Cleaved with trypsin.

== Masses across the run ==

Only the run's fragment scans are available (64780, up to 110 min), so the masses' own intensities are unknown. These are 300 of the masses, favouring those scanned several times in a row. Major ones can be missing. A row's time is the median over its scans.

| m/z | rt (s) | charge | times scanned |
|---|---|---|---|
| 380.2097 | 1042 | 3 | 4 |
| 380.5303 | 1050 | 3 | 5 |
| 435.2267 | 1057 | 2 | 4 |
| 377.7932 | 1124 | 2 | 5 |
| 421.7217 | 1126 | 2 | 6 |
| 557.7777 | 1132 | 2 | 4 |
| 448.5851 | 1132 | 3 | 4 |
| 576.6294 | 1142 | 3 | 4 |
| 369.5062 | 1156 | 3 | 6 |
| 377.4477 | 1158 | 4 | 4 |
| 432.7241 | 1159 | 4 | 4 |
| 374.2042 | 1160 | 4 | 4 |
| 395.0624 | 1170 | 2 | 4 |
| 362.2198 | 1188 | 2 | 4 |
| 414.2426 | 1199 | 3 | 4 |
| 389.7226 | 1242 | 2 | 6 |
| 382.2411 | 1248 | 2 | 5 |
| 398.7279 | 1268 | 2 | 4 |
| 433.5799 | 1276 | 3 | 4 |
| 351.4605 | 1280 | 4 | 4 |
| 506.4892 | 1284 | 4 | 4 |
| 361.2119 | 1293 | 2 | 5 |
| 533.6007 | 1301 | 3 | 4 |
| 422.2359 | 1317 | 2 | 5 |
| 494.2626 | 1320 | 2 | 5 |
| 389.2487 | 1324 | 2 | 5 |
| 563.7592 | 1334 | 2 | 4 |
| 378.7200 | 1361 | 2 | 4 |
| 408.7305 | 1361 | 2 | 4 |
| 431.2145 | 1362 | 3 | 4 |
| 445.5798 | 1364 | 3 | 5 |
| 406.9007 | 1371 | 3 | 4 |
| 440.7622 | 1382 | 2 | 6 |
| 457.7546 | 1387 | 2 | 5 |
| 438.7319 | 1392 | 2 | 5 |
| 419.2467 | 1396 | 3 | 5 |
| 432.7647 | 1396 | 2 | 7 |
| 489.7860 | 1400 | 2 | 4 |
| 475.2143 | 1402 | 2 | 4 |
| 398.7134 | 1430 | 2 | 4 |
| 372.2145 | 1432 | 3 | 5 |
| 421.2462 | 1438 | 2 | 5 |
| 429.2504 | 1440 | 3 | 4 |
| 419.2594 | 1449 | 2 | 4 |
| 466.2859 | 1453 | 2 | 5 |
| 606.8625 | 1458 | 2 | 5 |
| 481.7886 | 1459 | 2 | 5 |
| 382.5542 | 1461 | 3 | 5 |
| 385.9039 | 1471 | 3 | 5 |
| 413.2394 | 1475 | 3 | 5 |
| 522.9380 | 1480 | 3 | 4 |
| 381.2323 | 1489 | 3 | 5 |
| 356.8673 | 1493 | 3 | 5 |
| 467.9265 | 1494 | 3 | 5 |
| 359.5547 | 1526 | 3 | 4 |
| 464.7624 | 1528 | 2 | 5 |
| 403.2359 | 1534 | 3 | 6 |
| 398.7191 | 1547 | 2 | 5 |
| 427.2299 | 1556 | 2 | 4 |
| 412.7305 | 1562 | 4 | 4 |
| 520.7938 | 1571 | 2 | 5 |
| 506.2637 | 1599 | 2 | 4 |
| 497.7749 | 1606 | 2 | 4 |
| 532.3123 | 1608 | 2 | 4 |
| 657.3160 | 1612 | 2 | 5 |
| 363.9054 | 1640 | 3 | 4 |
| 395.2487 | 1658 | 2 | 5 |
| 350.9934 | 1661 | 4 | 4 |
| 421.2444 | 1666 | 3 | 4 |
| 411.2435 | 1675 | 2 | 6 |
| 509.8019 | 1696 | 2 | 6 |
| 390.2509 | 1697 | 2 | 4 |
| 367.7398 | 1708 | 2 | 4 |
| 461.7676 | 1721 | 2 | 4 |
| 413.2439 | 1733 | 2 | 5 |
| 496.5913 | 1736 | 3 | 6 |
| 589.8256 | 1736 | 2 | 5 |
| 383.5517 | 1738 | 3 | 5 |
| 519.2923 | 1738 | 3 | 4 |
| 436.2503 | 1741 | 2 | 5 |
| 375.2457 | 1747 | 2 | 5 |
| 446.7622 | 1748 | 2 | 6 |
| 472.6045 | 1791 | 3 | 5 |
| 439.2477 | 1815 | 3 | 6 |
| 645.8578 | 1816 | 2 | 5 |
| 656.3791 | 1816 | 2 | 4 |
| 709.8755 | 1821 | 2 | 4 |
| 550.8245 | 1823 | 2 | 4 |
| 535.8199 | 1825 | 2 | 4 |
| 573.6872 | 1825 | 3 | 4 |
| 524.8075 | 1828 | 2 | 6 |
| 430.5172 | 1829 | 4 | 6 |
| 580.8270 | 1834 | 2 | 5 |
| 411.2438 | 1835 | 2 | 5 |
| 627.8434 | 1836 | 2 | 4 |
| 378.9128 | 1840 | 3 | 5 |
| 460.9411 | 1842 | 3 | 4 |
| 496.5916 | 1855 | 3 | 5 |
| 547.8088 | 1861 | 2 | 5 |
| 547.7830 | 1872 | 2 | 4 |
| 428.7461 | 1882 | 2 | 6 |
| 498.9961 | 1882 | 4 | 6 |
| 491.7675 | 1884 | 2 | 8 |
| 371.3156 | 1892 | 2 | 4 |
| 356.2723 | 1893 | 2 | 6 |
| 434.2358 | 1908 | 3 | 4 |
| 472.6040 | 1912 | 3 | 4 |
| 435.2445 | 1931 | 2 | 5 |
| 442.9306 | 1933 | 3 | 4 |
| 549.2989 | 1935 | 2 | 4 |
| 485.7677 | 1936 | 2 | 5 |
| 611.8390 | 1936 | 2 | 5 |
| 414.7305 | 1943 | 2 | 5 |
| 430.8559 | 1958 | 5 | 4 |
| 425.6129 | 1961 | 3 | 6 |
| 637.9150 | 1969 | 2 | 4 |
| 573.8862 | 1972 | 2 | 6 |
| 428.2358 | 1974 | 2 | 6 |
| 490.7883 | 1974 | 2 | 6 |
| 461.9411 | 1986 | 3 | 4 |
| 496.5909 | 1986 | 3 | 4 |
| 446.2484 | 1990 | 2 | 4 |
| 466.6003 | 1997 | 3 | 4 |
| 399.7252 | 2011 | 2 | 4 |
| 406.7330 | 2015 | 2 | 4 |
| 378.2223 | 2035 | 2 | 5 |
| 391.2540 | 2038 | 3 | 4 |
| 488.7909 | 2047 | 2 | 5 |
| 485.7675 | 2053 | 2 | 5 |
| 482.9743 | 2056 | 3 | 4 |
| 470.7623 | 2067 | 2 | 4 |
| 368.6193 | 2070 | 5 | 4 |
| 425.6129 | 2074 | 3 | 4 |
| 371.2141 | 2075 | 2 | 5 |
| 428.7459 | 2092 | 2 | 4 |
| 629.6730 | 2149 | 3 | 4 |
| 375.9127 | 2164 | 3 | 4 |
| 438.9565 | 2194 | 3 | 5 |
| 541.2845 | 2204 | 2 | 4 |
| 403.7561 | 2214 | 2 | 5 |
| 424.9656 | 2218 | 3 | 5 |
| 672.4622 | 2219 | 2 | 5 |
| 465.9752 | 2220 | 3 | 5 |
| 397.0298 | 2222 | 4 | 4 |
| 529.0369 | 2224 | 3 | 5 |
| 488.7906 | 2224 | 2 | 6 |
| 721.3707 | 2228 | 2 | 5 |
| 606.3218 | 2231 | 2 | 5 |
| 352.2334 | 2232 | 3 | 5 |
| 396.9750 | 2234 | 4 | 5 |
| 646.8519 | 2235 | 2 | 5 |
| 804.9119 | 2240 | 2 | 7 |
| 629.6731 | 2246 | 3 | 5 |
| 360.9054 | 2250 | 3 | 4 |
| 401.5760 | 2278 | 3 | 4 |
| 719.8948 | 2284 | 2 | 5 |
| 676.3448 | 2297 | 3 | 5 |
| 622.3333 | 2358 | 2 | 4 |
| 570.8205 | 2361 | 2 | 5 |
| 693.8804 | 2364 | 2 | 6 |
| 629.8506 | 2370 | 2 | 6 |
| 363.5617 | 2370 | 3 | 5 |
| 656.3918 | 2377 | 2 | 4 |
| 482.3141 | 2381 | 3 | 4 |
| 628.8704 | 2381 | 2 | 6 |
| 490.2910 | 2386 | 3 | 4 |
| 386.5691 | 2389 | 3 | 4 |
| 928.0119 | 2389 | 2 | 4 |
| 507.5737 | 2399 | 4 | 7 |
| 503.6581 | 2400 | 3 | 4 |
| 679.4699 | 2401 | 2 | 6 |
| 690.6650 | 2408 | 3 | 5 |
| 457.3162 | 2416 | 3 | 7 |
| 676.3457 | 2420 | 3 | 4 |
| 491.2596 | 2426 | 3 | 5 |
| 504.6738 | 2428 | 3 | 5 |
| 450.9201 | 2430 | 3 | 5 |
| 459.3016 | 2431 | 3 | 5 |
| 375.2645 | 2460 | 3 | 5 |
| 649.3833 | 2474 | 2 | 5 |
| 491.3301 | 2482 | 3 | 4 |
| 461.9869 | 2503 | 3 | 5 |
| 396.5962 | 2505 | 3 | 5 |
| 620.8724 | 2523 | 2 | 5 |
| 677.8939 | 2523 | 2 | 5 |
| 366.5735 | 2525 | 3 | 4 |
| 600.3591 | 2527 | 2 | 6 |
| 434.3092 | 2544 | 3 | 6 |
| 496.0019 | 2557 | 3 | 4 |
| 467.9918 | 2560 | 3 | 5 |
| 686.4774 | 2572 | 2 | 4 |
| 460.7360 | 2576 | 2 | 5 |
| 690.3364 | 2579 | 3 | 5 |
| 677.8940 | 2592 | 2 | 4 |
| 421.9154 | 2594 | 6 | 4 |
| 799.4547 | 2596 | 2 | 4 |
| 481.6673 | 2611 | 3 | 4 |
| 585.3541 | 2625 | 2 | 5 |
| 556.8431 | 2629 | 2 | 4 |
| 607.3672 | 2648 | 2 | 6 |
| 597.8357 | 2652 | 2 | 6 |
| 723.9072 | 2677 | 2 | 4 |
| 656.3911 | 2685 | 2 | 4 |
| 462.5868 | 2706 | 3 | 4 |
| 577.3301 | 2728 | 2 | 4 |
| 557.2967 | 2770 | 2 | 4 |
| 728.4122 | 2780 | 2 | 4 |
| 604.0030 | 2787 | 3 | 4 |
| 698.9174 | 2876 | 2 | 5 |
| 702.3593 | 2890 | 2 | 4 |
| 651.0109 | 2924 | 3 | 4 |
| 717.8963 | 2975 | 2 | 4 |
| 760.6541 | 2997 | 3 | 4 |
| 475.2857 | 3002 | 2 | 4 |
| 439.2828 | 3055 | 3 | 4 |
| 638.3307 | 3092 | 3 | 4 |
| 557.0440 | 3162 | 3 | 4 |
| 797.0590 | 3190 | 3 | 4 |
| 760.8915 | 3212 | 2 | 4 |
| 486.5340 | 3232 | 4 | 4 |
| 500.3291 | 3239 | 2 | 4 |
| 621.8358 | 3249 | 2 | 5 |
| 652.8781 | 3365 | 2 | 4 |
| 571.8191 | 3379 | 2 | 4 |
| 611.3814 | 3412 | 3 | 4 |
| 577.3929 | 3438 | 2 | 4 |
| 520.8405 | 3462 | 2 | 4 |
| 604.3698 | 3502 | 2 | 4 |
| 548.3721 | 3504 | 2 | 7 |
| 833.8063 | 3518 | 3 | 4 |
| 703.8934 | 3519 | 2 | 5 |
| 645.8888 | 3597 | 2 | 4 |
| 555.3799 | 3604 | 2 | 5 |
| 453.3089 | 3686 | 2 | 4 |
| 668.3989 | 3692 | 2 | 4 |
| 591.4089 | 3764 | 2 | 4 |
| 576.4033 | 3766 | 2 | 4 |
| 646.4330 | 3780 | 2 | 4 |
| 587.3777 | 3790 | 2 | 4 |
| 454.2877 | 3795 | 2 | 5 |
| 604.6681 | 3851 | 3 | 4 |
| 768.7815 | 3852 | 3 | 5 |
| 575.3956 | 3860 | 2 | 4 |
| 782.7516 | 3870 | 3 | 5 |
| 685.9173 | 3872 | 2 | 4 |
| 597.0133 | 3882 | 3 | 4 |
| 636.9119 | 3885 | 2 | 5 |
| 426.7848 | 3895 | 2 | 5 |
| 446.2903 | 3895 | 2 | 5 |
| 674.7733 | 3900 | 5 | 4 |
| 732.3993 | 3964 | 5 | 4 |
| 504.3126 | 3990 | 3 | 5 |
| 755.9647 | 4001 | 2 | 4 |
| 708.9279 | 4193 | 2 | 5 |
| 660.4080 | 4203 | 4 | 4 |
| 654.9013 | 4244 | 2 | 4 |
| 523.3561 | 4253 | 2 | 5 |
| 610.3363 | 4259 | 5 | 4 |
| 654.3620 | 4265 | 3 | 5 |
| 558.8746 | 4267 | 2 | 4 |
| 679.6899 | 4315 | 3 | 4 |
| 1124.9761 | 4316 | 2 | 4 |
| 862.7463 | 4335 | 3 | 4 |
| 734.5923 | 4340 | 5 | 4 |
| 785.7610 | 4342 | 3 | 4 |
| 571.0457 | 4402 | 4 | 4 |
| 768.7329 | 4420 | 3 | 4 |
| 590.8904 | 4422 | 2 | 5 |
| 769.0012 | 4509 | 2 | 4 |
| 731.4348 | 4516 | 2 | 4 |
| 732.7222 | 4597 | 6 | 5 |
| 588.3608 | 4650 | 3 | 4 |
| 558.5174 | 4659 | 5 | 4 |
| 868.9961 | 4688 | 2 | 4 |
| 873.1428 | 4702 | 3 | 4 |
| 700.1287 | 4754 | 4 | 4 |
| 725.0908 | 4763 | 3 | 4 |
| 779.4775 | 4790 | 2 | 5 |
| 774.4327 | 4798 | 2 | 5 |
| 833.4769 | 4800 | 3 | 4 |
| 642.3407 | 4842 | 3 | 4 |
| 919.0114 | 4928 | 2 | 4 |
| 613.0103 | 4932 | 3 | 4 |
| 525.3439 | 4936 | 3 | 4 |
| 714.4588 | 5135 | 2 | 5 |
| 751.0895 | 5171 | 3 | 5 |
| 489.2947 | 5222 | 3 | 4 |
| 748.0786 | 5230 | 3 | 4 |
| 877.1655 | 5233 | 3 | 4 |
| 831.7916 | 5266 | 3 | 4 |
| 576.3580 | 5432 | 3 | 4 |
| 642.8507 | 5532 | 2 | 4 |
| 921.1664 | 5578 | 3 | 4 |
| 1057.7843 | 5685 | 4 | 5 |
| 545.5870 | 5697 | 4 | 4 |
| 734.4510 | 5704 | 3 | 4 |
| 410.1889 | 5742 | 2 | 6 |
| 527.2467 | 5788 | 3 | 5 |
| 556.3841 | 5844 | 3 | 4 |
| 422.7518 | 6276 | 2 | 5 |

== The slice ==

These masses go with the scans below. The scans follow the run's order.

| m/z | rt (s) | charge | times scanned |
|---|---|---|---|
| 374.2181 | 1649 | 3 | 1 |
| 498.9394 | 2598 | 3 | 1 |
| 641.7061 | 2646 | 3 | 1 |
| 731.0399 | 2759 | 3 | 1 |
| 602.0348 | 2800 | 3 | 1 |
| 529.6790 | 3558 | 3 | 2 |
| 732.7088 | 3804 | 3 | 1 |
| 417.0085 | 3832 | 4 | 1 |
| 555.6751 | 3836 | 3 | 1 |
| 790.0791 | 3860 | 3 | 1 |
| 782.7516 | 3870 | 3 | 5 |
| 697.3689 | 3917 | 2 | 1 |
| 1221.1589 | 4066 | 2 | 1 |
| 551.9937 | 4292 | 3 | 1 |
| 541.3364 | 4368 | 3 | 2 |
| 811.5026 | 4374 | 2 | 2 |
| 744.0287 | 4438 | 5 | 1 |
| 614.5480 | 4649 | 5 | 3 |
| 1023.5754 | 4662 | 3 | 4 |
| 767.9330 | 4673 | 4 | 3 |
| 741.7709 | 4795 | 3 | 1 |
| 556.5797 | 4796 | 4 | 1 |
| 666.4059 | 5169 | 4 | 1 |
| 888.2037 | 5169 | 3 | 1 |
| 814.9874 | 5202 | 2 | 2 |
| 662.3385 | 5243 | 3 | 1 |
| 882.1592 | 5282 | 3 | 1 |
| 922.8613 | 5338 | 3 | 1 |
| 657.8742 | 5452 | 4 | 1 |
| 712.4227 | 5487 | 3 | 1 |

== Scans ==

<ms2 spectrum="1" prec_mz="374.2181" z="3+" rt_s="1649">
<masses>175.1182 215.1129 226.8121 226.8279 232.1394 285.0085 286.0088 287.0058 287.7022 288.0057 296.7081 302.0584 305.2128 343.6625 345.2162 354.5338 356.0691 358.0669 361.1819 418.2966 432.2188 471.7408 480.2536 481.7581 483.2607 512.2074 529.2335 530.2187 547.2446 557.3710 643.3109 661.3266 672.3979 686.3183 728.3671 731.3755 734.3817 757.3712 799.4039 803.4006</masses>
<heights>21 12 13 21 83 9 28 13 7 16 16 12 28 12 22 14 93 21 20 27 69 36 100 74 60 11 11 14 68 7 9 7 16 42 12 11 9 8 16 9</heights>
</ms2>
Sequence: (+304.21)-IRDAEGR
Posterior probability: 0.98
Other possibilities: none
Peak identities:
175.1182: y1
232.1394: y2
361.1819: y3
432.2188: y4
547.2446: y5
418.2966: b1
287.7022: b2(2+)
345.2162: b3(2+)
215.1129: y2-NH3
529.2335: y5-H2O
530.2187: y5-NH3
686.3183: y6-NH3
343.6625: y6-NH3(2+)
557.3710: b2-NH3
672.3979: b3-NH3
305.2128: intact tag

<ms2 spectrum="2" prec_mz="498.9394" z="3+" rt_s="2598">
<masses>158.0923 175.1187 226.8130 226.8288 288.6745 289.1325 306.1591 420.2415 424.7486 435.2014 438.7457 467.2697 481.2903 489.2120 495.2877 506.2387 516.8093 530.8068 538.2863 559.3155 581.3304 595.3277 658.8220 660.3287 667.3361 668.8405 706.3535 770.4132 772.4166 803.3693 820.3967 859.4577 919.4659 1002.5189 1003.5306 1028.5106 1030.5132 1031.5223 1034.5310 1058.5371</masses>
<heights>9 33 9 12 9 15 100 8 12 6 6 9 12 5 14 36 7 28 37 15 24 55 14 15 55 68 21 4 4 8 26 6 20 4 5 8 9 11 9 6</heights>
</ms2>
Sequence: (+304.21)-DRVNSIAEMR
Posterior probability: 0.99
Other possibilities: none
Peak identities:
175.1187: y1
306.1591: y2
435.2014: y3
506.2387: y4
706.3535: y6
820.3967: y7
919.4659: y8
538.2863: y9(2+)
420.2415: b1
288.6745: b2(2+)
438.7457: b5(2+)
495.2877: b6(2+)
530.8068: b7(2+)
595.3277: b8(2+)
158.0923: y1-NH3
289.1325: y2-NH3
489.2120: y4-NH3
803.3693: y7-NH3
1058.5371: y9-NH3
559.3155: b2-NH3
859.4577: b5-NH3

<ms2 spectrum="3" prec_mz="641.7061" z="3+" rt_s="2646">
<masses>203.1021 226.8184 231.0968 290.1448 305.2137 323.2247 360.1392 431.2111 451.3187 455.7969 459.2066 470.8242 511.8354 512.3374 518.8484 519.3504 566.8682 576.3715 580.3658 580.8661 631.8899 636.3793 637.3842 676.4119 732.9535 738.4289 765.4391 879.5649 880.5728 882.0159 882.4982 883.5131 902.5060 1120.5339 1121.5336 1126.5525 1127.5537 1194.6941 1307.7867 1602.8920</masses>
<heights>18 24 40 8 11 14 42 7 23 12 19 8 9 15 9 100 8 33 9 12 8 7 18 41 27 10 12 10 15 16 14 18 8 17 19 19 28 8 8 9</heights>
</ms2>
Sequence: TEEVIAENPGK(+304.21)K(+304.21)
Posterior probability: 0.99
Other possibilities: none
Peak identities:
451.3187: y1
470.8242: y3(2+)
519.3504: y4(2+)
576.3715: y5(2+)
676.4119: y7(2+)
732.9535: y8(2+)
231.0968: b2
360.1392: b3
459.2066: b4
631.8899: y6-H2O(2+)
203.1021: a2
431.2111: a4
305.2137: intact tag

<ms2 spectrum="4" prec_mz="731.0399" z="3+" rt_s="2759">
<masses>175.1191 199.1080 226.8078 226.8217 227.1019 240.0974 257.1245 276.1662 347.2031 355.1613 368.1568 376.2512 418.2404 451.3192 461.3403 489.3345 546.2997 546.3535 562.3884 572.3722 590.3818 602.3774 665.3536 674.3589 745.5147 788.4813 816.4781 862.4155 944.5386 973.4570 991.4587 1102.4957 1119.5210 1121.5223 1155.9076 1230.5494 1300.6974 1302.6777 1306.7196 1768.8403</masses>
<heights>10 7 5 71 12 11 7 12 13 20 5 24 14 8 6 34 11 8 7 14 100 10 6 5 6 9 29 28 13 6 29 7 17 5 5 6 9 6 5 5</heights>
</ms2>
Sequence: (+304.21)-ALTPEQQQEMGQQAATR
Posterior probability: 0.99
Other possibilities: none
Peak identities:
175.1191: y1
276.1662: y2
347.2031: y3
418.2404: y4
546.2997: y5
674.3589: y6
862.4155: y8
991.4587: y9
1119.5210: y10
376.2512: b1
489.3345: b2
590.3818: b3
816.4781: b5
944.5386: b6
973.4570: y9-H2O
1102.4957: y10-NH3
1230.5494: y11-NH3
572.3722: b3-H2O
461.3403: a2
562.3884: a3
788.4813: a5
199.1080: int. TP
227.1019: int. PE
257.1245: int. QQ
355.1613: int. PEQ

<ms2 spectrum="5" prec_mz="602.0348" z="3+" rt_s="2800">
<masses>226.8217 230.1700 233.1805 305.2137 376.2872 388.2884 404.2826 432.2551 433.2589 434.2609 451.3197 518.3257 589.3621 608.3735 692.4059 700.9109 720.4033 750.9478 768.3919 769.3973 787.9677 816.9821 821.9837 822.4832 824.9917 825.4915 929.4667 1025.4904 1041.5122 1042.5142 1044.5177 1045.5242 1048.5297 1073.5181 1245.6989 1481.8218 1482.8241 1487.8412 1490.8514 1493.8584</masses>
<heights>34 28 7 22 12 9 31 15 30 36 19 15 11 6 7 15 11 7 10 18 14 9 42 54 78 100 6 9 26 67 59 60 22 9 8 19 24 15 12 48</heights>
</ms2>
Sequence: (+304.21)-VNAMSGGK(+304.21)K(+304.21)
Posterior probability: 0.90
Other possibilities: none
Peak identities:
451.3197: y1
608.3735: y6(2+)
700.9109: y8(2+)
404.2826: b1
518.3257: b2
589.3621: b3
720.4033: b4
376.2872: a1
692.4059: a4
305.2137: intact tag

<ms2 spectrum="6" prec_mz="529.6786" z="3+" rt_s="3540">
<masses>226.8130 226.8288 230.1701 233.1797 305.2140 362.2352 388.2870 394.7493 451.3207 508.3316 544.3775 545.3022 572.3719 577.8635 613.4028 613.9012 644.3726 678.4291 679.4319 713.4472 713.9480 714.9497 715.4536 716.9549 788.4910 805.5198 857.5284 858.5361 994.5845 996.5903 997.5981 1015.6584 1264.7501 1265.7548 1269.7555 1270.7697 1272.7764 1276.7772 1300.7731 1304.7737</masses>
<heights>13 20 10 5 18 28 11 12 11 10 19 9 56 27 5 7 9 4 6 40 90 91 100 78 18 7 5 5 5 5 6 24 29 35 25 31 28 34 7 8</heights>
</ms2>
Sequence: (+304.21)-GPIPLPTRK(+304.21)
Posterior probability: 0.95
Other possibilities: none
Peak identities:
451.3207: y1
805.5198: y4
1015.6584: y6
508.3316: y6(2+)
613.4028: y8(2+)
362.2352: b1
572.3719: b3
788.4910: y4-NH3
394.7493: y4-NH3(2+)
544.3775: a3
305.2140: intact tag
613.9012: y8(2+) iso1

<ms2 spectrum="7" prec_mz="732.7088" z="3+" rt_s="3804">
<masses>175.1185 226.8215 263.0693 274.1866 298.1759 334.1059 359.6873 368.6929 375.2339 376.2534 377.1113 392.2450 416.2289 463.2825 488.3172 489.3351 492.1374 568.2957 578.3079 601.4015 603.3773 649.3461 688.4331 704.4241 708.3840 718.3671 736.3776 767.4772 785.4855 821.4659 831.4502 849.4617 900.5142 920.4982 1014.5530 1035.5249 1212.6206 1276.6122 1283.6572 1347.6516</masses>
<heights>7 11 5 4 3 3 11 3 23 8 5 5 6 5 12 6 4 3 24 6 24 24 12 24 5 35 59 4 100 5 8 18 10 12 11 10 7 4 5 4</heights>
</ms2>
Sequence: (+304.21)-SADASLADM(+15.99)NDPSLITVR
Posterior probability: 0.99
Other possibilities: none
Peak identities:
175.1185: y1
274.1866: y2
375.2339: y3
488.3172: y4
601.4015: y5
688.4331: y6
785.4855: y7
900.5142: y8
1014.5530: y9
1276.6122: y11
1347.6516: y12
392.2450: b1
463.2825: b2
578.3079: b3
649.3461: b4
736.3776: b5
849.4617: b6
920.4982: b7
1035.5249: b8
767.4772: y7-H2O
1212.6206: y11-CH4SO
1283.6572: y12-CH4SO
718.3671: b5-H2O
831.4502: b6-H2O
708.3840: a5
821.4659: a6
263.0693: int. DM(+15.99)
298.1759: int. PSL
334.1059: int. ADM(+15.99)
377.1113: int. DM(+15.99)N
492.1374: int. DM(+15.99)ND

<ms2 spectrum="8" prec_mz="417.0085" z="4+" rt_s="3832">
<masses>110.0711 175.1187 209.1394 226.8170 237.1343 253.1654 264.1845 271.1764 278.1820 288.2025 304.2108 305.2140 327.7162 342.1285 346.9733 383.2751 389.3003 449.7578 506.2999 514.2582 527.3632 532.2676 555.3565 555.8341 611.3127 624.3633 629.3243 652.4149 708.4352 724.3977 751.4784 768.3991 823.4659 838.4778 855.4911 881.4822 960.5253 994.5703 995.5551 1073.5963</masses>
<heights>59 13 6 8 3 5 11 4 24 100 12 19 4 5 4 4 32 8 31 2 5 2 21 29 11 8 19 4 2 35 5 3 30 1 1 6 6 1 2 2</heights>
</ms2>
Sequence: (+304.21)-LHVLLRPEDLR
Posterior probability: 0.99
Other possibilities: none
Peak identities:
175.1187: y1
288.2025: y2
532.2676: y4
629.3243: y5
449.7578: y7(2+)
506.2999: y8(2+)
555.8341: y9(2+)
624.3633: y10(2+)
555.3565: b2
278.1820: b2(2+)
327.7162: b3(2+)
271.1764: y2-NH3
514.2582: y4-H2O
611.3127: y5-H2O
768.3991: y6-NH3
881.4822: y7-NH3
994.5703: y8-NH3
527.3632: a2
209.1394: int. HV-CO
237.1343: int. HV
342.1285: int. PED
383.2751: int. LLR
110.0711: Imm-H
305.2140: intact tag

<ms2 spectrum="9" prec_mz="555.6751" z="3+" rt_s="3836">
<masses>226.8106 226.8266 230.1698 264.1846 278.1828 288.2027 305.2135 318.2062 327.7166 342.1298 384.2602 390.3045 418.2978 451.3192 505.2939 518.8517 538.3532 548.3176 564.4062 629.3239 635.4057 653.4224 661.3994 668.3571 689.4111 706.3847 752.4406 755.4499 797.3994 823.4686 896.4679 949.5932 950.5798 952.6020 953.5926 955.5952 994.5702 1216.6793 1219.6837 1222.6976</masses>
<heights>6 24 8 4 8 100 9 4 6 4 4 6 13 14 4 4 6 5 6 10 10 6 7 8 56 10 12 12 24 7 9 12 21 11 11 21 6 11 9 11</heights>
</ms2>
Same neutral mass as scan 8, in a different charge state and at about the same time. Shared peaks include scan 8's b2(2+), b3(2+), y2 and y5.
Sequence: (+304.21)-LHVLLRPEDLR
Posterior probability: 0.98
Other possibilities: none
Peak identities:
288.2027: y2
629.3239: y5
418.2978: b1
278.1828: b2(2+)
327.7166: b3(2+)
384.2602: b4(2+)
518.8517: b6(2+)
689.4111: b9(2+)
994.5702: y8-NH3
390.3045: a1
342.1298: int. PED
305.2135: intact tag

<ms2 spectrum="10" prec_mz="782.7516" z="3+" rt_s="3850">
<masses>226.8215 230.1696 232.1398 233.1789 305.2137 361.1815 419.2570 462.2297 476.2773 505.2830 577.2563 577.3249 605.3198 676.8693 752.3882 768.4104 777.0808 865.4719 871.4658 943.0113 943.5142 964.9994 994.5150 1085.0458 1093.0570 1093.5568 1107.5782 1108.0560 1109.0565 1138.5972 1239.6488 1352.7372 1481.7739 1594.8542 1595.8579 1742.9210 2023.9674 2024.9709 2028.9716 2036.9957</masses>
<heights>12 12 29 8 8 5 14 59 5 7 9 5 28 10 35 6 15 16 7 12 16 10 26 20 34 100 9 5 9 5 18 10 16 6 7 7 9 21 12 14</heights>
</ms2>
Sequence: (+304.21)-NGEFIEITEK(+304.21)DTEGR
Posterior probability: 0.99
Other possibilities: none
Peak identities:
232.1398: y2
361.1815: y3
462.2297: y4
577.2563: y5
505.2830: y6(2+)
1138.5972: y7
1239.6488: y8
1352.7372: y9
676.8693: y9(2+)
1481.7739: y10
1594.8542: y11
871.4658: y12(2+)
419.2570: b1
476.2773: b2
605.3198: b3
752.3882: b4
865.4719: b5
994.5150: b6
943.0113: b11(2+)
577.3249: a3
777.0808: p-NH3(3+)
305.2137: intact tag
943.5142: b11(2+) iso1
1595.8579: y11 iso1

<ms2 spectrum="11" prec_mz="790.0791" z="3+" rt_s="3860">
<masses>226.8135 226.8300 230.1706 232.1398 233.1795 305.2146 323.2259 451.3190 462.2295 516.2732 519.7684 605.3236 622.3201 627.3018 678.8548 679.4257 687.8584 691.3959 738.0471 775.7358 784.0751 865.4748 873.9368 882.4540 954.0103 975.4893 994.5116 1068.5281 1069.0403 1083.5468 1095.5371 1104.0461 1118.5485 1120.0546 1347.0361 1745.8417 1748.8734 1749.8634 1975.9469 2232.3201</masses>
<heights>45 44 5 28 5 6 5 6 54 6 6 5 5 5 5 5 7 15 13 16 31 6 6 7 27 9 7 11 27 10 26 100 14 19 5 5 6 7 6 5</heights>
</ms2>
Against scan 10, the neutral mass is about 21.98 Da heavier. The peaks in common include that scan's b3, b5, b6, y2 and y4. Shifted by that mass, divided by the ion's charge: scan 10's b11(2+) to 954.0103, y6(2+) to 516.2732, y9(2+) to 687.8584, y12(2+) to 882.4540.
Sequence: (+304.21)-NGEFIEITEK(+304.21)DTEGR with a sodium ion in place of a proton (+21.982 Da); the site is not settled
Posterior probability: 0.90
Other possibilities: none
Peak identities:
232.1398: y2
462.2295: y4
516.2732: y6(2+)
687.8584: y9(2+)
882.4540: y12(2+)
975.4893: y14(2+)
605.3236: b3
865.4748: b5
994.5116: b6
954.0103: b11(2+)
1069.0403: b13(2+)
622.3201: y8-H2O(2+)
678.8548: y9-H2O(2+)
873.9368: y12-NH3(2+)
784.0751: p-H2O(3+)
305.2146: intact tag

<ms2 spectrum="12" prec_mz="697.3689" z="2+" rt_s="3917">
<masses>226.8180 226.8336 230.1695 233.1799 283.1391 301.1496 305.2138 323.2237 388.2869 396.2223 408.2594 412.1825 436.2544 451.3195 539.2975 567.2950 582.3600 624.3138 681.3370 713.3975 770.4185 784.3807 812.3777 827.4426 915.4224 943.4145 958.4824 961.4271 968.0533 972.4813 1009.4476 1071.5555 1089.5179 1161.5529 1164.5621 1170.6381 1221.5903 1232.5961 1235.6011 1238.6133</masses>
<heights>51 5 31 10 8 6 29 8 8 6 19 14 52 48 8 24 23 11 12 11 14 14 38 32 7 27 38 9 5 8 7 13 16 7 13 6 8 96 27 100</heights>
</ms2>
Sequence: (+304.21)-MMGGMMK(+304.21)
Posterior probability: 0.99
Other possibilities: none
Peak identities:
451.3195: y1
582.3600: y2
713.3975: y3
770.4185: y4
827.4426: y5
958.4824: y6
436.2544: b1
567.2950: b2
624.3138: b3
681.3370: b4
812.3777: b5
943.4145: b6
408.2594: a1
539.2975: a2
784.3807: a5
915.4224: a6
305.2138: intact tag

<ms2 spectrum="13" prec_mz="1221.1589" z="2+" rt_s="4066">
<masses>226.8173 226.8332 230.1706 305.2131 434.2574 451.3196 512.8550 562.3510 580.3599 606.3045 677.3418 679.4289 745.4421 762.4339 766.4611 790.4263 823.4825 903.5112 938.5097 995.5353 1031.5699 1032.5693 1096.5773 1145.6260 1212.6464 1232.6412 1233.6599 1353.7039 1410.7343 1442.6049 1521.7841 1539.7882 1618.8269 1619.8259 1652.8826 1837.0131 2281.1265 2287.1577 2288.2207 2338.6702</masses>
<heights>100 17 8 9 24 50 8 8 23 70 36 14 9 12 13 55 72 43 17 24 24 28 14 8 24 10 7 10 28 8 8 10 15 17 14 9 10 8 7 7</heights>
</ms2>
Sequence: (+304.21)-EGDALLQGGSLTGN(+0.98)GSVEK(+304.21)
Posterior probability: 0.99
Other possibilities: none
Peak identities:
451.3196: y1
580.3599: y2
679.4289: y3
766.4611: y4
823.4825: y5
938.5097: y6
995.5353: y7
1096.5773: y8
1353.7039: y11
1410.7343: y12
434.2574: b1
606.3045: b3
677.3418: b4
790.4263: b5
903.5112: b6
1031.5699: b7
1232.6412: b10
1618.8269: b14
562.3510: y2-H2O
1521.7841: y13-NH3
762.4339: a5
1212.6464: p-NH3(2+)
305.2131: intact tag
1032.5693: b7 iso1
1619.8259: b14 iso1

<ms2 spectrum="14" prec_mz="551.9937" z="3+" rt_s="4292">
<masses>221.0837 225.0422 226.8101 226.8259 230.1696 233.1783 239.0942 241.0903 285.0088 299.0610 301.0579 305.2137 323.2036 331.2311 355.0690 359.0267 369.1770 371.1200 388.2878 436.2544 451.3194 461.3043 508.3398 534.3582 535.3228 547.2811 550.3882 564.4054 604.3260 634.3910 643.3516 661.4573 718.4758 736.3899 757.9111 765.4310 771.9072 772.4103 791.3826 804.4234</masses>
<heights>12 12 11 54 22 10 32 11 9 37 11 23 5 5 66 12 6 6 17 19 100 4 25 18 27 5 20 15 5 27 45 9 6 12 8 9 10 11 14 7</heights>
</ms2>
Sequence: (+304.21)-MVVMGNGPLK(+304.21)
Posterior probability: 0.99
Other possibilities: none
Peak identities:
451.3194: y1
564.4054: y2
661.4573: y3
331.2311: y3(2+)
718.4758: y4
436.2544: b1
535.3228: b2
634.3910: b3
765.4310: b4
305.2137: intact tag

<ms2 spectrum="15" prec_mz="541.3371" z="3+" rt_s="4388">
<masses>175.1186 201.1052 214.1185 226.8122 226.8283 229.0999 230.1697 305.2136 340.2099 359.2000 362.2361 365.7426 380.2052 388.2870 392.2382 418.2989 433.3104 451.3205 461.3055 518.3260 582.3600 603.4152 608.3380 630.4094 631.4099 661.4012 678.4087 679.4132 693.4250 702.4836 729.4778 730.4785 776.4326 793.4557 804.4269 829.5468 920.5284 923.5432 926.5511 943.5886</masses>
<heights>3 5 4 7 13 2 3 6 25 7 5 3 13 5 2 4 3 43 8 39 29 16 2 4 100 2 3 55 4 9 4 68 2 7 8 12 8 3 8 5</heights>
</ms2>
Sequence: (+304.21)-GVGLVVNPMK(+304.21)
Posterior probability: 0.99
Other possibilities: none
Peak identities:
451.3205: y1
582.3600: y2
679.4132: y3
340.2099: y3(2+)
793.4557: y4
362.2361: b1
461.3055: b2
518.3260: b3
631.4099: b4
730.4785: b5
829.5468: b6
943.5886: b7
661.4012: y3-H2O
776.4326: y4-NH3
433.3104: a2
603.4152: a4
702.4836: a5
201.1052: int. PM-CO
214.1185: int. VN
229.0999: int. PM
305.2136: intact tag

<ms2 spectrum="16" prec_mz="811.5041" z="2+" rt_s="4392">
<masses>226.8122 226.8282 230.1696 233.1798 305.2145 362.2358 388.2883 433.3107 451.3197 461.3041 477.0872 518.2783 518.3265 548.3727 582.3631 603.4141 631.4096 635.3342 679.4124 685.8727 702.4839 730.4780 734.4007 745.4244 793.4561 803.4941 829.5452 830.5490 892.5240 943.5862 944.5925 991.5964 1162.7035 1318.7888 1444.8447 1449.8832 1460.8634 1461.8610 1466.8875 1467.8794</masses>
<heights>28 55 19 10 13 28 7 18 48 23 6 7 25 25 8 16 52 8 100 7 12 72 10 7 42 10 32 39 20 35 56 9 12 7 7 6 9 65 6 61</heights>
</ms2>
Same neutral mass as scan 15, in a different charge state and at about the same time. The peaks in common include that scan's b4, b5, b6, b7, y1, y2, y3 and y4.
Sequence: (+304.21)-GVGLVVNPMK(+304.21)
Posterior probability: 0.99
Other possibilities: none
Peak identities:
451.3197: y1
582.3631: y2
679.4124: y3
793.4561: y4
892.5240: y5
991.5964: y6
362.2358: b1
461.3041: b2
518.3265: b3
631.4096: b4
730.4780: b5
829.5452: b6
943.5862: b7
433.3107: a2
603.4141: a4
702.4839: a5
305.2145: intact tag

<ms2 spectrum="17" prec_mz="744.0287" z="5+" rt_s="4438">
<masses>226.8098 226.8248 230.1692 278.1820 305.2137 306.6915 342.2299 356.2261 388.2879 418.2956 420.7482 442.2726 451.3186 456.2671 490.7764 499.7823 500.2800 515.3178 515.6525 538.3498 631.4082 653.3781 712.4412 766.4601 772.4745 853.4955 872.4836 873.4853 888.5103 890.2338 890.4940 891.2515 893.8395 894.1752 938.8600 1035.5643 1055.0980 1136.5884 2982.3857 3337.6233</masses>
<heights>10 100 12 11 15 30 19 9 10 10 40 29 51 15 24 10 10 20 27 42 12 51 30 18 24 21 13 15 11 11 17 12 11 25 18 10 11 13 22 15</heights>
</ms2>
Sequence: (+304.21)-HLGVEASLK(+304.21)PTK(+304.21)WDGM(+15.99)LASLDSK(+304.21)
Posterior probability: 0.99
Other possibilities: none
Peak identities:
451.3186: y1
538.3498: y2
653.3781: y3
766.4601: y4
853.4955: y5
442.2726: b1
278.1820: b2(2+)
306.6915: b3(2+)
356.2261: b4(2+)
420.7482: b5(2+)
456.2671: b6(2+)
499.7823: b7(2+)
772.4745: b9(2+)
515.3178: b9(3+)
893.8395: b16(3+)
490.7764: b7-H2O(2+)
631.4082: int. K(+304.21)PT
305.2137: intact tag
500.2800: b7(2+) iso1
515.6525: b9(3+) iso1
894.1752: b16(3+) iso1

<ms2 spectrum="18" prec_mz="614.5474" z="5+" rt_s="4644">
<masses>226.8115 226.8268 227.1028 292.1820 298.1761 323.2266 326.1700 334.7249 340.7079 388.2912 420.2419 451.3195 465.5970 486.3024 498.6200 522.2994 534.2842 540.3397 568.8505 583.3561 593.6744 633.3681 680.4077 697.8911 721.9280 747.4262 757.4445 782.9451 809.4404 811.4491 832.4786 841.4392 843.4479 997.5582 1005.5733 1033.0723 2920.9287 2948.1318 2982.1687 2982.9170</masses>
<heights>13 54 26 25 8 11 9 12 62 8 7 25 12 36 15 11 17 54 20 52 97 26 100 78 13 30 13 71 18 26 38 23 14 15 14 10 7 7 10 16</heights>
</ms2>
Sequence: (+304.21)-DNIK(+304.21)GEEVAVLTDAPEVPPPITR
Posterior probability: 0.99
Other possibilities: none
Peak identities:
486.3024: y4
583.3561: y5
292.1820: y5(2+)
680.4077: y6
340.7079: y6(2+)
1005.5733: y9
420.2419: b1
534.2842: b2
540.3397: b4(2+)
568.8505: b5(2+)
633.3681: b6(2+)
697.8911: b7(2+)
747.4262: b8(2+)
782.9451: b9(2+)
832.4786: b10(2+)
227.1028: int. PE
326.1700: int. PEV

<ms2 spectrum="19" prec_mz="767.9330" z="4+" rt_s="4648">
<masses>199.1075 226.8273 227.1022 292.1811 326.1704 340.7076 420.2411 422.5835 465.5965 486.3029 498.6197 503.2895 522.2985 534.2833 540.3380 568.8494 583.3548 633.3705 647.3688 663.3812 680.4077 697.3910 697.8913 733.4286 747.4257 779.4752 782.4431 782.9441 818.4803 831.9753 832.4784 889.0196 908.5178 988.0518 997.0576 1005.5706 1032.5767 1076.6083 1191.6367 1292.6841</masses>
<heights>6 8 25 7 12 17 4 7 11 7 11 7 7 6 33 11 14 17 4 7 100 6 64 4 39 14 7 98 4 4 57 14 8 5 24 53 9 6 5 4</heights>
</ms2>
Same neutral mass as scan 18, in a different charge state and at about the same time. Shared peaks include that scan's b9(2+), b10(2+), y4, y5, y5(2+), y6, y6(2+) and y9.
Sequence: (+304.21)-DNIK(+304.21)GEEVAVLTDAPEVPPPITR
Posterior probability: 0.99
Other possibilities: none
Peak identities:
486.3029: y4
583.3548: y5
292.1811: y5(2+)
680.4077: y6
340.7076: y6(2+)
779.4752: y7
908.5178: y8
1005.5706: y9
503.2895: y9(2+)
1076.6083: y10
1191.6367: y11
1292.6841: y12
420.2411: b1
534.2833: b2
647.3688: b3
540.3380: b4(2+)
568.8494: b5(2+)
633.3705: b6(2+)
697.8913: b7(2+)
747.4257: b8(2+)
782.9441: b9(2+)
832.4784: b10(2+)
889.0196: b11(2+)
997.0576: b13(2+)
1032.5767: b14(2+)
663.3812: y6-NH3
988.0518: b13-H2O(2+)
199.1075: int. PE-CO
227.1022: int. PE
326.1704: int. PEV

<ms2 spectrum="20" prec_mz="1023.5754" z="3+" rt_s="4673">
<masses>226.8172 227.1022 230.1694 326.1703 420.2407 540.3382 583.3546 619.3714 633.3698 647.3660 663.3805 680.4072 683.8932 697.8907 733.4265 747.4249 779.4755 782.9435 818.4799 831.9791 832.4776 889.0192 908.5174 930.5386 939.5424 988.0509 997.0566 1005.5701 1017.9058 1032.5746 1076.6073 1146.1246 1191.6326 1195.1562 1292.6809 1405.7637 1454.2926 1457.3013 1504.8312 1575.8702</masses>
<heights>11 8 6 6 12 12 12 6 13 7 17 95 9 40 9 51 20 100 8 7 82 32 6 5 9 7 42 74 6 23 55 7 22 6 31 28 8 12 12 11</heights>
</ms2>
The same neutral mass as scan 19, at another charge and at about the same time. Recurring here: that scan's y5, y6, y7, y8, y9, y10, y11 and y12.
Sequence: (+304.21)-DNIK(+304.21)GEEVAVLTDAPEVPPPITR
Posterior probability: 0.99
Other possibilities: none
Peak identities:
583.3546: y5
680.4072: y6
779.4755: y7
908.5174: y8
1005.5701: y9
1076.6073: y10
1191.6326: y11
1292.6809: y12
1405.7637: y13
1504.8312: y14
1575.8702: y15
420.2407: b1
647.3660: b3
540.3382: b4(2+)
633.3698: b6(2+)
697.8907: b7(2+)
747.4249: b8(2+)
782.9435: b9(2+)
832.4776: b10(2+)
889.0192: b11(2+)
939.5424: b12(2+)
997.0566: b13(2+)
1032.5746: b14(2+)
1195.1562: b17(2+)
663.3805: y6-NH3
930.5386: b12-H2O(2+)
988.0509: b13-H2O(2+)
619.3714: a3
1017.9058: p-NH3(3+)
227.1022: int. PE
326.1703: int. PEV

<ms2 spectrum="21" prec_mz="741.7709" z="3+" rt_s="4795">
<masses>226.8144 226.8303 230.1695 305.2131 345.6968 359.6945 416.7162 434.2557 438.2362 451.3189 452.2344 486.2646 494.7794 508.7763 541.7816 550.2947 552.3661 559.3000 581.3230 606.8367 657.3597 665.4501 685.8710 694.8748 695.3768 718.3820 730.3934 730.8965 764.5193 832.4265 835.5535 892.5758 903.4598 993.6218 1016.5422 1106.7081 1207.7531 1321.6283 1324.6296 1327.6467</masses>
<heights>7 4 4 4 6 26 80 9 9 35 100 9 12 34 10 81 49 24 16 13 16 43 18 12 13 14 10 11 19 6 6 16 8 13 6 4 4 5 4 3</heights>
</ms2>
Sequence: (+304.21)-EFHNALTLTGAVLTK(+304.21)
Posterior probability: 0.99
Other possibilities: none
Peak identities:
451.3189: y1
552.3661: y2
665.4501: y3
764.5193: y4
835.5535: y5
892.5758: y6
993.6218: y7
1106.7081: y8
1207.7531: y9
434.2557: b1
581.3230: b2
718.3820: b3
359.6945: b3(2+)
832.4265: b4
416.7162: b4(2+)
903.4598: b5
452.2344: b5(2+)
1016.5422: b6
508.7763: b6(2+)
559.3000: b7(2+)
694.8748: b10(2+)
730.3934: b11(2+)
550.2947: b7-H2O(2+)
606.8367: b8-H2O(2+)
657.3597: b9-H2O(2+)
685.8710: b10-H2O(2+)
305.2131: intact tag
695.3768: b10(2+) iso1
730.8965: b11(2+) iso1

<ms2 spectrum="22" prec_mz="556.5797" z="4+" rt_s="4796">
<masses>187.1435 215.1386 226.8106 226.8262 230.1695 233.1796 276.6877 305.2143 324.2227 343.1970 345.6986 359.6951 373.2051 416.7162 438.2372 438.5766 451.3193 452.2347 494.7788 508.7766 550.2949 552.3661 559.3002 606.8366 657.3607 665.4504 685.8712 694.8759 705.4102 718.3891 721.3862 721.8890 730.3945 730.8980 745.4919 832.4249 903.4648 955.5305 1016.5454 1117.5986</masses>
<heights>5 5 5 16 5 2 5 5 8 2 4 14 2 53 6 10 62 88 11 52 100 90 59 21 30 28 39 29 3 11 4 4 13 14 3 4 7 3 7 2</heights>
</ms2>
The same neutral mass as scan 21, in a different charge state and at about the same time. Shared peaks include scan 21's b6, b6(2+), b7(2+), b10(2+), b11(2+), y1, y2 and y3.
Sequence: (+304.21)-EFHNALTLTGAVLTK(+304.21)
Posterior probability: 0.99
Other possibilities: none
Peak identities:
451.3193: y1
552.3661: y2
276.6877: y2(2+)
665.4504: y3
718.3891: b3
359.6951: b3(2+)
832.4249: b4
416.7162: b4(2+)
903.4648: b5
452.2347: b5(2+)
1016.5454: b6
508.7766: b6(2+)
1117.5986: b7
559.3002: b7(2+)
694.8759: b10(2+)
730.3945: b11(2+)
324.2227: y3-H2O(2+)
550.2949: b7-H2O(2+)
606.8366: b8-H2O(2+)
657.3607: b9-H2O(2+)
685.8712: b10-H2O(2+)
721.3862: b11-H2O(2+)
187.1435: int. LT-CO
215.1386: int. LT
343.1970: int. LTGA
373.2051: int. TLTG
305.2143: intact tag
721.8890: b11-H2O(2+) iso1
730.8980: b11(2+) iso1

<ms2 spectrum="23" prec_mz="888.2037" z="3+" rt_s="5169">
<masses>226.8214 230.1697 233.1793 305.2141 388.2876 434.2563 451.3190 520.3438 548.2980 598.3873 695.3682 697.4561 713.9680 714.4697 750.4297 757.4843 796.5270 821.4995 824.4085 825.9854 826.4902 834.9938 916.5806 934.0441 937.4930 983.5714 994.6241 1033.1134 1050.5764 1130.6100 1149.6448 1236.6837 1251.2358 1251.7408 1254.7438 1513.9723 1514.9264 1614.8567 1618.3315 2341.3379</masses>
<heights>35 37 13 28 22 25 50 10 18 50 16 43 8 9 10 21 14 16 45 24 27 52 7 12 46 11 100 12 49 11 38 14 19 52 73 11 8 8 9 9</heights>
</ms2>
Sequence: (+304.21)-ENFELLVSK(+304.21)PTVVFK(+304.21)
Posterior probability: 0.99
Other possibilities: none
Peak identities:
451.3190: y1
598.3873: y2
697.4561: y3
796.5270: y4
994.6241: y6
713.9680: y7(2+)
757.4843: y8(2+)
434.2563: b1
548.2980: b2
695.3682: b3
824.4085: b4
937.4930: b5
1050.5764: b6
1149.6448: b7
1236.6837: b8
834.9938: b9(2+)
934.0441: b11(2+)
983.5714: b12(2+)
1033.1134: b13(2+)
825.9854: b9-H2O(2+)
520.3438: int. SK(+304.21)
305.2141: intact tag
714.4697: y7(2+) iso1
826.4902: b9-H2O(2+) iso1

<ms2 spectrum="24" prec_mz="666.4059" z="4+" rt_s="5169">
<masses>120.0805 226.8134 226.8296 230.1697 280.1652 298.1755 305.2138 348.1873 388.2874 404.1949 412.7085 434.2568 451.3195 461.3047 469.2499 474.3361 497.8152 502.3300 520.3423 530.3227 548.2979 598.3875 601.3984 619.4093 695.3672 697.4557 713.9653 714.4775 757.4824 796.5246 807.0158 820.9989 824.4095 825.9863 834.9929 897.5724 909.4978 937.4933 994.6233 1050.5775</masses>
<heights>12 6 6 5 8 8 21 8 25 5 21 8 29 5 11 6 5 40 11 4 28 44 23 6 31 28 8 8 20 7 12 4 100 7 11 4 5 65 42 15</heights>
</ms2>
The same neutral mass as scan 23, at another charge and at about the same time. The peaks in common include scan 23's b9(2+), y1, y2, y3, y4, y6, y7(2+) and y8(2+).
Sequence: (+304.21)-ENFELLVSK(+304.21)PTVVFK(+304.21)
Posterior probability: 0.99
Other possibilities: none
Peak identities:
451.3195: y1
598.3875: y2
697.4557: y3
796.5246: y4
897.5724: y5
994.6233: y6
497.8152: y6(2+)
713.9653: y7(2+)
757.4824: y8(2+)
807.0158: y9(2+)
434.2568: b1
548.2979: b2
695.3672: b3
824.4095: b4
937.4933: b5
1050.5775: b6
834.9929: b9(2+)
825.9863: b9-H2O(2+)
909.4978: a5
280.1652: int. PTV-H2O
298.1755: int. PTV
502.3300: int. SK(+304.21)-H2O
520.3423: int. SK(+304.21)
601.3984: int. VSK(+304.21)-H2O
619.4093: int. VSK(+304.21)
120.0805: Imm-F
305.2138: intact tag

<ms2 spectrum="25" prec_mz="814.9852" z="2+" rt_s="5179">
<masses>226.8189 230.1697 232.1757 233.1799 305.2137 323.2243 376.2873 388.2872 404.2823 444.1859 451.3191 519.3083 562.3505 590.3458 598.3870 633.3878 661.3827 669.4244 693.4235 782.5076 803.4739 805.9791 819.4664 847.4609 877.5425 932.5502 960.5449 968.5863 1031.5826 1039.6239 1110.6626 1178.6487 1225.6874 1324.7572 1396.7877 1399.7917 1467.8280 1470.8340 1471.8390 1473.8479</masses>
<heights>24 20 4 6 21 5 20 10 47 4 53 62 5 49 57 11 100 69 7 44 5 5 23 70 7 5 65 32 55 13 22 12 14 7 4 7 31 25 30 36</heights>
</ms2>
Sequence: (+304.21)-VDAAWLAFK(+304.21)
Posterior probability: 0.99
Other possibilities: none
Peak identities:
451.3191: y1
598.3870: y2
669.4244: y3
782.5076: y4
968.5863: y5
1039.6239: y6
1110.6626: y7
1225.6874: y8
404.2823: b1
519.3083: b2
590.3458: b3
661.3827: b4
847.4609: b5
960.5449: b6
1031.5826: b7
1178.6487: b8
376.2873: a1
562.3505: a3
633.3878: a4
819.4664: a5
932.5502: a6
805.9791: p-H2O(2+)
444.1859: int. DAAW
305.2137: intact tag

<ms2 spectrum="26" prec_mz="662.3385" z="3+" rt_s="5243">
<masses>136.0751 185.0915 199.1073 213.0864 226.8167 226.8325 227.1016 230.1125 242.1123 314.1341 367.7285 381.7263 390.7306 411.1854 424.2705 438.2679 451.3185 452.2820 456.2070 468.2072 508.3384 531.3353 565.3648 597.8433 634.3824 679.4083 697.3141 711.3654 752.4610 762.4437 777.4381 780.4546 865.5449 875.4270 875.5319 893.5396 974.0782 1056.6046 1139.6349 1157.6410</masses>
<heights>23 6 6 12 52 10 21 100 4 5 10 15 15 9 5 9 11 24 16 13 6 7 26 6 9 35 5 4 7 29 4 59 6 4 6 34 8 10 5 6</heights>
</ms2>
Sequence: (+304.21)-FLNTLYTMGPSPEPN
Posterior probability: 0.99
Other possibilities: none
Peak identities:
230.1125: y2
456.2070: y4
697.3141: y7
452.2820: b1
565.3648: b2
679.4083: b3
780.4546: b4
893.5396: b5
1056.6046: b6
1157.6410: b7
213.0864: y2-NH3
762.4437: b4-H2O
875.5319: b5-H2O
1139.6349: b7-H2O
752.4610: a4
865.5449: a5
185.0915: int. PS
199.1073: int. PE-CO
227.1016: int. PE
242.1123: int. GPS
314.1341: int. SPE
411.1854: int. PSPE
136.0751: Imm-Y

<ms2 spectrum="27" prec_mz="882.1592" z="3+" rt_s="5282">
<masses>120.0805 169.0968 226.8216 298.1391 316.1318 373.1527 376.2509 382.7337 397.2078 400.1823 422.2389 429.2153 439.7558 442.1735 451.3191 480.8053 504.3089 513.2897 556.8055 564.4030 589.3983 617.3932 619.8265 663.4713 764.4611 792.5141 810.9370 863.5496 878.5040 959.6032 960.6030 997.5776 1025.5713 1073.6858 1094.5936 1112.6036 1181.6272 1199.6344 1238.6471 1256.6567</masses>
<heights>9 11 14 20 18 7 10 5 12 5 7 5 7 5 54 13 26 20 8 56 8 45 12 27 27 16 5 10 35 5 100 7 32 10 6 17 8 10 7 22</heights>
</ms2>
Sequence: (+304.21)-AQIFNFSSGPAM(+15.99)LPAEVLK(+304.21)
Posterior probability: 0.99
Other possibilities: none
Peak identities:
451.3191: y1
564.4030: y2
663.4713: y3
792.5141: y4
863.5496: y5
960.6030: y6
480.8053: y6(2+)
1073.6858: y7
376.2509: b1
504.3089: b2
617.3932: b3
764.4611: b4
878.5040: b5
1025.5713: b6
1112.6036: b7
1199.6344: b8
1256.6567: b9
1094.5936: b7-H2O
1181.6272: b8-H2O
1238.6471: b9-H2O
589.3983: a3
997.5776: a6
169.0968: int. PA
298.1391: int. PAE
316.1318: int. PAM(+15.99)
373.1527: int. GPAM(+15.99)
397.2078: int. PAEV
429.2153: int. PAM(+15.99)L
120.0805: Imm-F

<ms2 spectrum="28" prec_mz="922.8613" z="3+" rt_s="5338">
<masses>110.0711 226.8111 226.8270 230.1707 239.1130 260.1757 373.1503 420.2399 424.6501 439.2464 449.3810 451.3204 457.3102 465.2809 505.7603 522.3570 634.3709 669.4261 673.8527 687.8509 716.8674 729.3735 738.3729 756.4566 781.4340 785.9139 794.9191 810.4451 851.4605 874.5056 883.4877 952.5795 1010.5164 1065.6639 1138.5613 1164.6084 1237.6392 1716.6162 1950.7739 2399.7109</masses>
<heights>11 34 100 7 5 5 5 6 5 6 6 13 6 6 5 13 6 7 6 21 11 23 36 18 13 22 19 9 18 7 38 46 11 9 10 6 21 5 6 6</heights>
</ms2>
Sequence: (+304.21)-DLTFNDQVHTLLLPVSFAK(+304.21)
Posterior probability: 0.99
Other possibilities: none
Peak identities:
451.3204: y1
522.3570: y2
669.4261: y3
756.4566: y4
952.5795: y6
1065.6639: y7
420.2399: b1
634.3709: b3
781.4340: b4
1010.5164: b6
1138.5613: b7
1237.6392: b8
687.8509: b9(2+)
738.3729: b10(2+)
794.9191: b11(2+)
851.4605: b12(2+)
729.3735: b10-H2O(2+)
785.9139: b11-H2O(2+)
239.1130: int. HT
465.2809: int. HTLL
110.0711: Imm-H

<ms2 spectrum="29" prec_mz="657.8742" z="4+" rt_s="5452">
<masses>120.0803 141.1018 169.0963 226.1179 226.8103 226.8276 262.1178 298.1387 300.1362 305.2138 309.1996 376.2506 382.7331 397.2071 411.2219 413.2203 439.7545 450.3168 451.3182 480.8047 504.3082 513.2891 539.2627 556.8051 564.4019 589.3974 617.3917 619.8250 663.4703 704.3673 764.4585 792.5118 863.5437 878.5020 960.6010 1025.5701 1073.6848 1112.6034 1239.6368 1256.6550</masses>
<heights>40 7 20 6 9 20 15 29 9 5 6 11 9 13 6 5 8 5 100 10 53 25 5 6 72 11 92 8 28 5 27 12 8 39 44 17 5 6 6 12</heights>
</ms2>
Against scan 27, the neutral mass is about 15.99 Da lighter. The peaks in common include scan 27's y1, y2, y3, y4, y5, y6, y6(2+) and y7.
Sequence: (+304.21)-AQIFNFSSGPAMLPAEVLK(+304.21)
Posterior probability: 0.99
Other possibilities: none
Peak identities:
451.3182: y1
564.4019: y2
663.4703: y3
792.5118: y4
863.5437: y5
960.6010: y6
480.8047: y6(2+)
1073.6848: y7
376.2506: b1
504.3082: b2
617.3917: b3
764.4585: b4
878.5020: b5
1025.5701: b6
1112.6034: b7
1256.6550: b9
1239.6368: b9-NH3
589.3974: a3
141.1018: int. PA-CO
169.0963: int. PA
226.1179: int. GPA
262.1178: int. FN
298.1387: int. PAE
300.1362: int. PAM
397.2071: int. PAEV
411.2219: int. LPAE
413.2203: int. PAML
120.0803: Imm-F
305.2138: intact tag

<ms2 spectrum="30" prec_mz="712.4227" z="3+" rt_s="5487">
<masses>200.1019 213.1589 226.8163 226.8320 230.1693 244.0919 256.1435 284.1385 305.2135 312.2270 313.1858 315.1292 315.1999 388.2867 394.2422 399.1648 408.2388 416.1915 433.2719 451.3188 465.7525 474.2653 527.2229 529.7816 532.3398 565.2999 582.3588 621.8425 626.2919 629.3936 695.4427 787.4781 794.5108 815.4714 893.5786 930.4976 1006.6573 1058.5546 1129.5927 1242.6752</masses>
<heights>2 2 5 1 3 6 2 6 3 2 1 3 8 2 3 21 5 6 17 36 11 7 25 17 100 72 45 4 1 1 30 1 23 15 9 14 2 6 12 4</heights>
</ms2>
Sequence: (+304.21)-QVPWDQALVVIMK(+304.21)
Posterior probability: 0.99
Other possibilities: none
Peak identities:
451.3188: y1
582.3588: y2
695.4427: y3
794.5108: y4
893.5786: y5
1006.6573: y6
433.2719: b1
532.3398: b2
629.3936: b3
815.4714: b4
930.4976: b5
1058.5546: b6
1129.5927: b7
1242.6752: b8
787.4781: a4
200.1019: int. QA
213.1589: int. LV
244.0919: int. DQ
256.1435: int. PW-CO
284.1385: int. PW
312.2270: int. LVV
313.1858: int. QAL
315.1292: int. DQA
399.1648: int. PWD
527.2229: int. PWDQ
305.2135: intact tag

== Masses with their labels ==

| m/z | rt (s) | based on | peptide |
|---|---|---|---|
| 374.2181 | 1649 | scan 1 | (+304.21)-IRDAEGR |
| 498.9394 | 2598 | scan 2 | (+304.21)-DRVNSIAEMR |
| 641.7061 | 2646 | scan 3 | TEEVIAENPGK(+304.21)K(+304.21) |
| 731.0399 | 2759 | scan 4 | (+304.21)-ALTPEQQQEMGQQAATR |
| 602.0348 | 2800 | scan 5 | (+304.21)-VNAMSGGK(+304.21)K(+304.21) |
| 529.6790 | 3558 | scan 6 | (+304.21)-GPIPLPTRK(+304.21) |
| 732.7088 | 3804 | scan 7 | (+304.21)-SADASLADM(+15.99)NDPSLITVR |
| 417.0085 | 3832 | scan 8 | (+304.21)-LHVLLRPEDLR |
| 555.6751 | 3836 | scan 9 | (+304.21)-LHVLLRPEDLR |
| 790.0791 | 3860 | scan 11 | (+304.21)-NGEFIEITEK(+304.21)DTEGR + a sodium ion in place of a proton (+21.982 Da) (site open) |
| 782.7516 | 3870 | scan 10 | (+304.21)-NGEFIEITEK(+304.21)DTEGR |
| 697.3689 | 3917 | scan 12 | (+304.21)-MMGGMMK(+304.21) |
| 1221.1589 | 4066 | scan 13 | (+304.21)-EGDALLQGGSLTGN(+0.98)GSVEK(+304.21) |
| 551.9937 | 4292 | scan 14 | (+304.21)-MVVMGNGPLK(+304.21) |
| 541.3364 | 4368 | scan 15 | (+304.21)-GVGLVVNPMK(+304.21) |
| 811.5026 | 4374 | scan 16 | (+304.21)-GVGLVVNPMK(+304.21) |
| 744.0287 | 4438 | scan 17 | (+304.21)-HLGVEASLK(+304.21)PTK(+304.21)WDGM(+15.99)LASLDSK(+304.21) |
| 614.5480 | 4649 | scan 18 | (+304.21)-DNIK(+304.21)GEEVAVLTDAPEVPPPITR |
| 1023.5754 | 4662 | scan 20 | (+304.21)-DNIK(+304.21)GEEVAVLTDAPEVPPPITR |
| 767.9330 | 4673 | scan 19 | (+304.21)-DNIK(+304.21)GEEVAVLTDAPEVPPPITR |
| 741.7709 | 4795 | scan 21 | (+304.21)-EFHNALTLTGAVLTK(+304.21) |
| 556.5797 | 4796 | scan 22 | (+304.21)-EFHNALTLTGAVLTK(+304.21) |
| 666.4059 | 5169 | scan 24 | (+304.21)-ENFELLVSK(+304.21)PTVVFK(+304.21) |
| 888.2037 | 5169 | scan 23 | (+304.21)-ENFELLVSK(+304.21)PTVVFK(+304.21) |
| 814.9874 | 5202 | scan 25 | (+304.21)-VDAAWLAFK(+304.21) |
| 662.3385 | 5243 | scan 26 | (+304.21)-FLNTLYTMGPSPEPN |
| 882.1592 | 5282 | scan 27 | (+304.21)-AQIFNFSSGPAM(+15.99)LPAEVLK(+304.21) |
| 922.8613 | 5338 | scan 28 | (+304.21)-DLTFNDQVHTLLLPVSFAK(+304.21) |
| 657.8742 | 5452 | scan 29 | (+304.21)-AQIFNFSSGPAMLPAEVLK(+304.21) |
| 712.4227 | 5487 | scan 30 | (+304.21)-QVPWDQALVVIMK(+304.21) |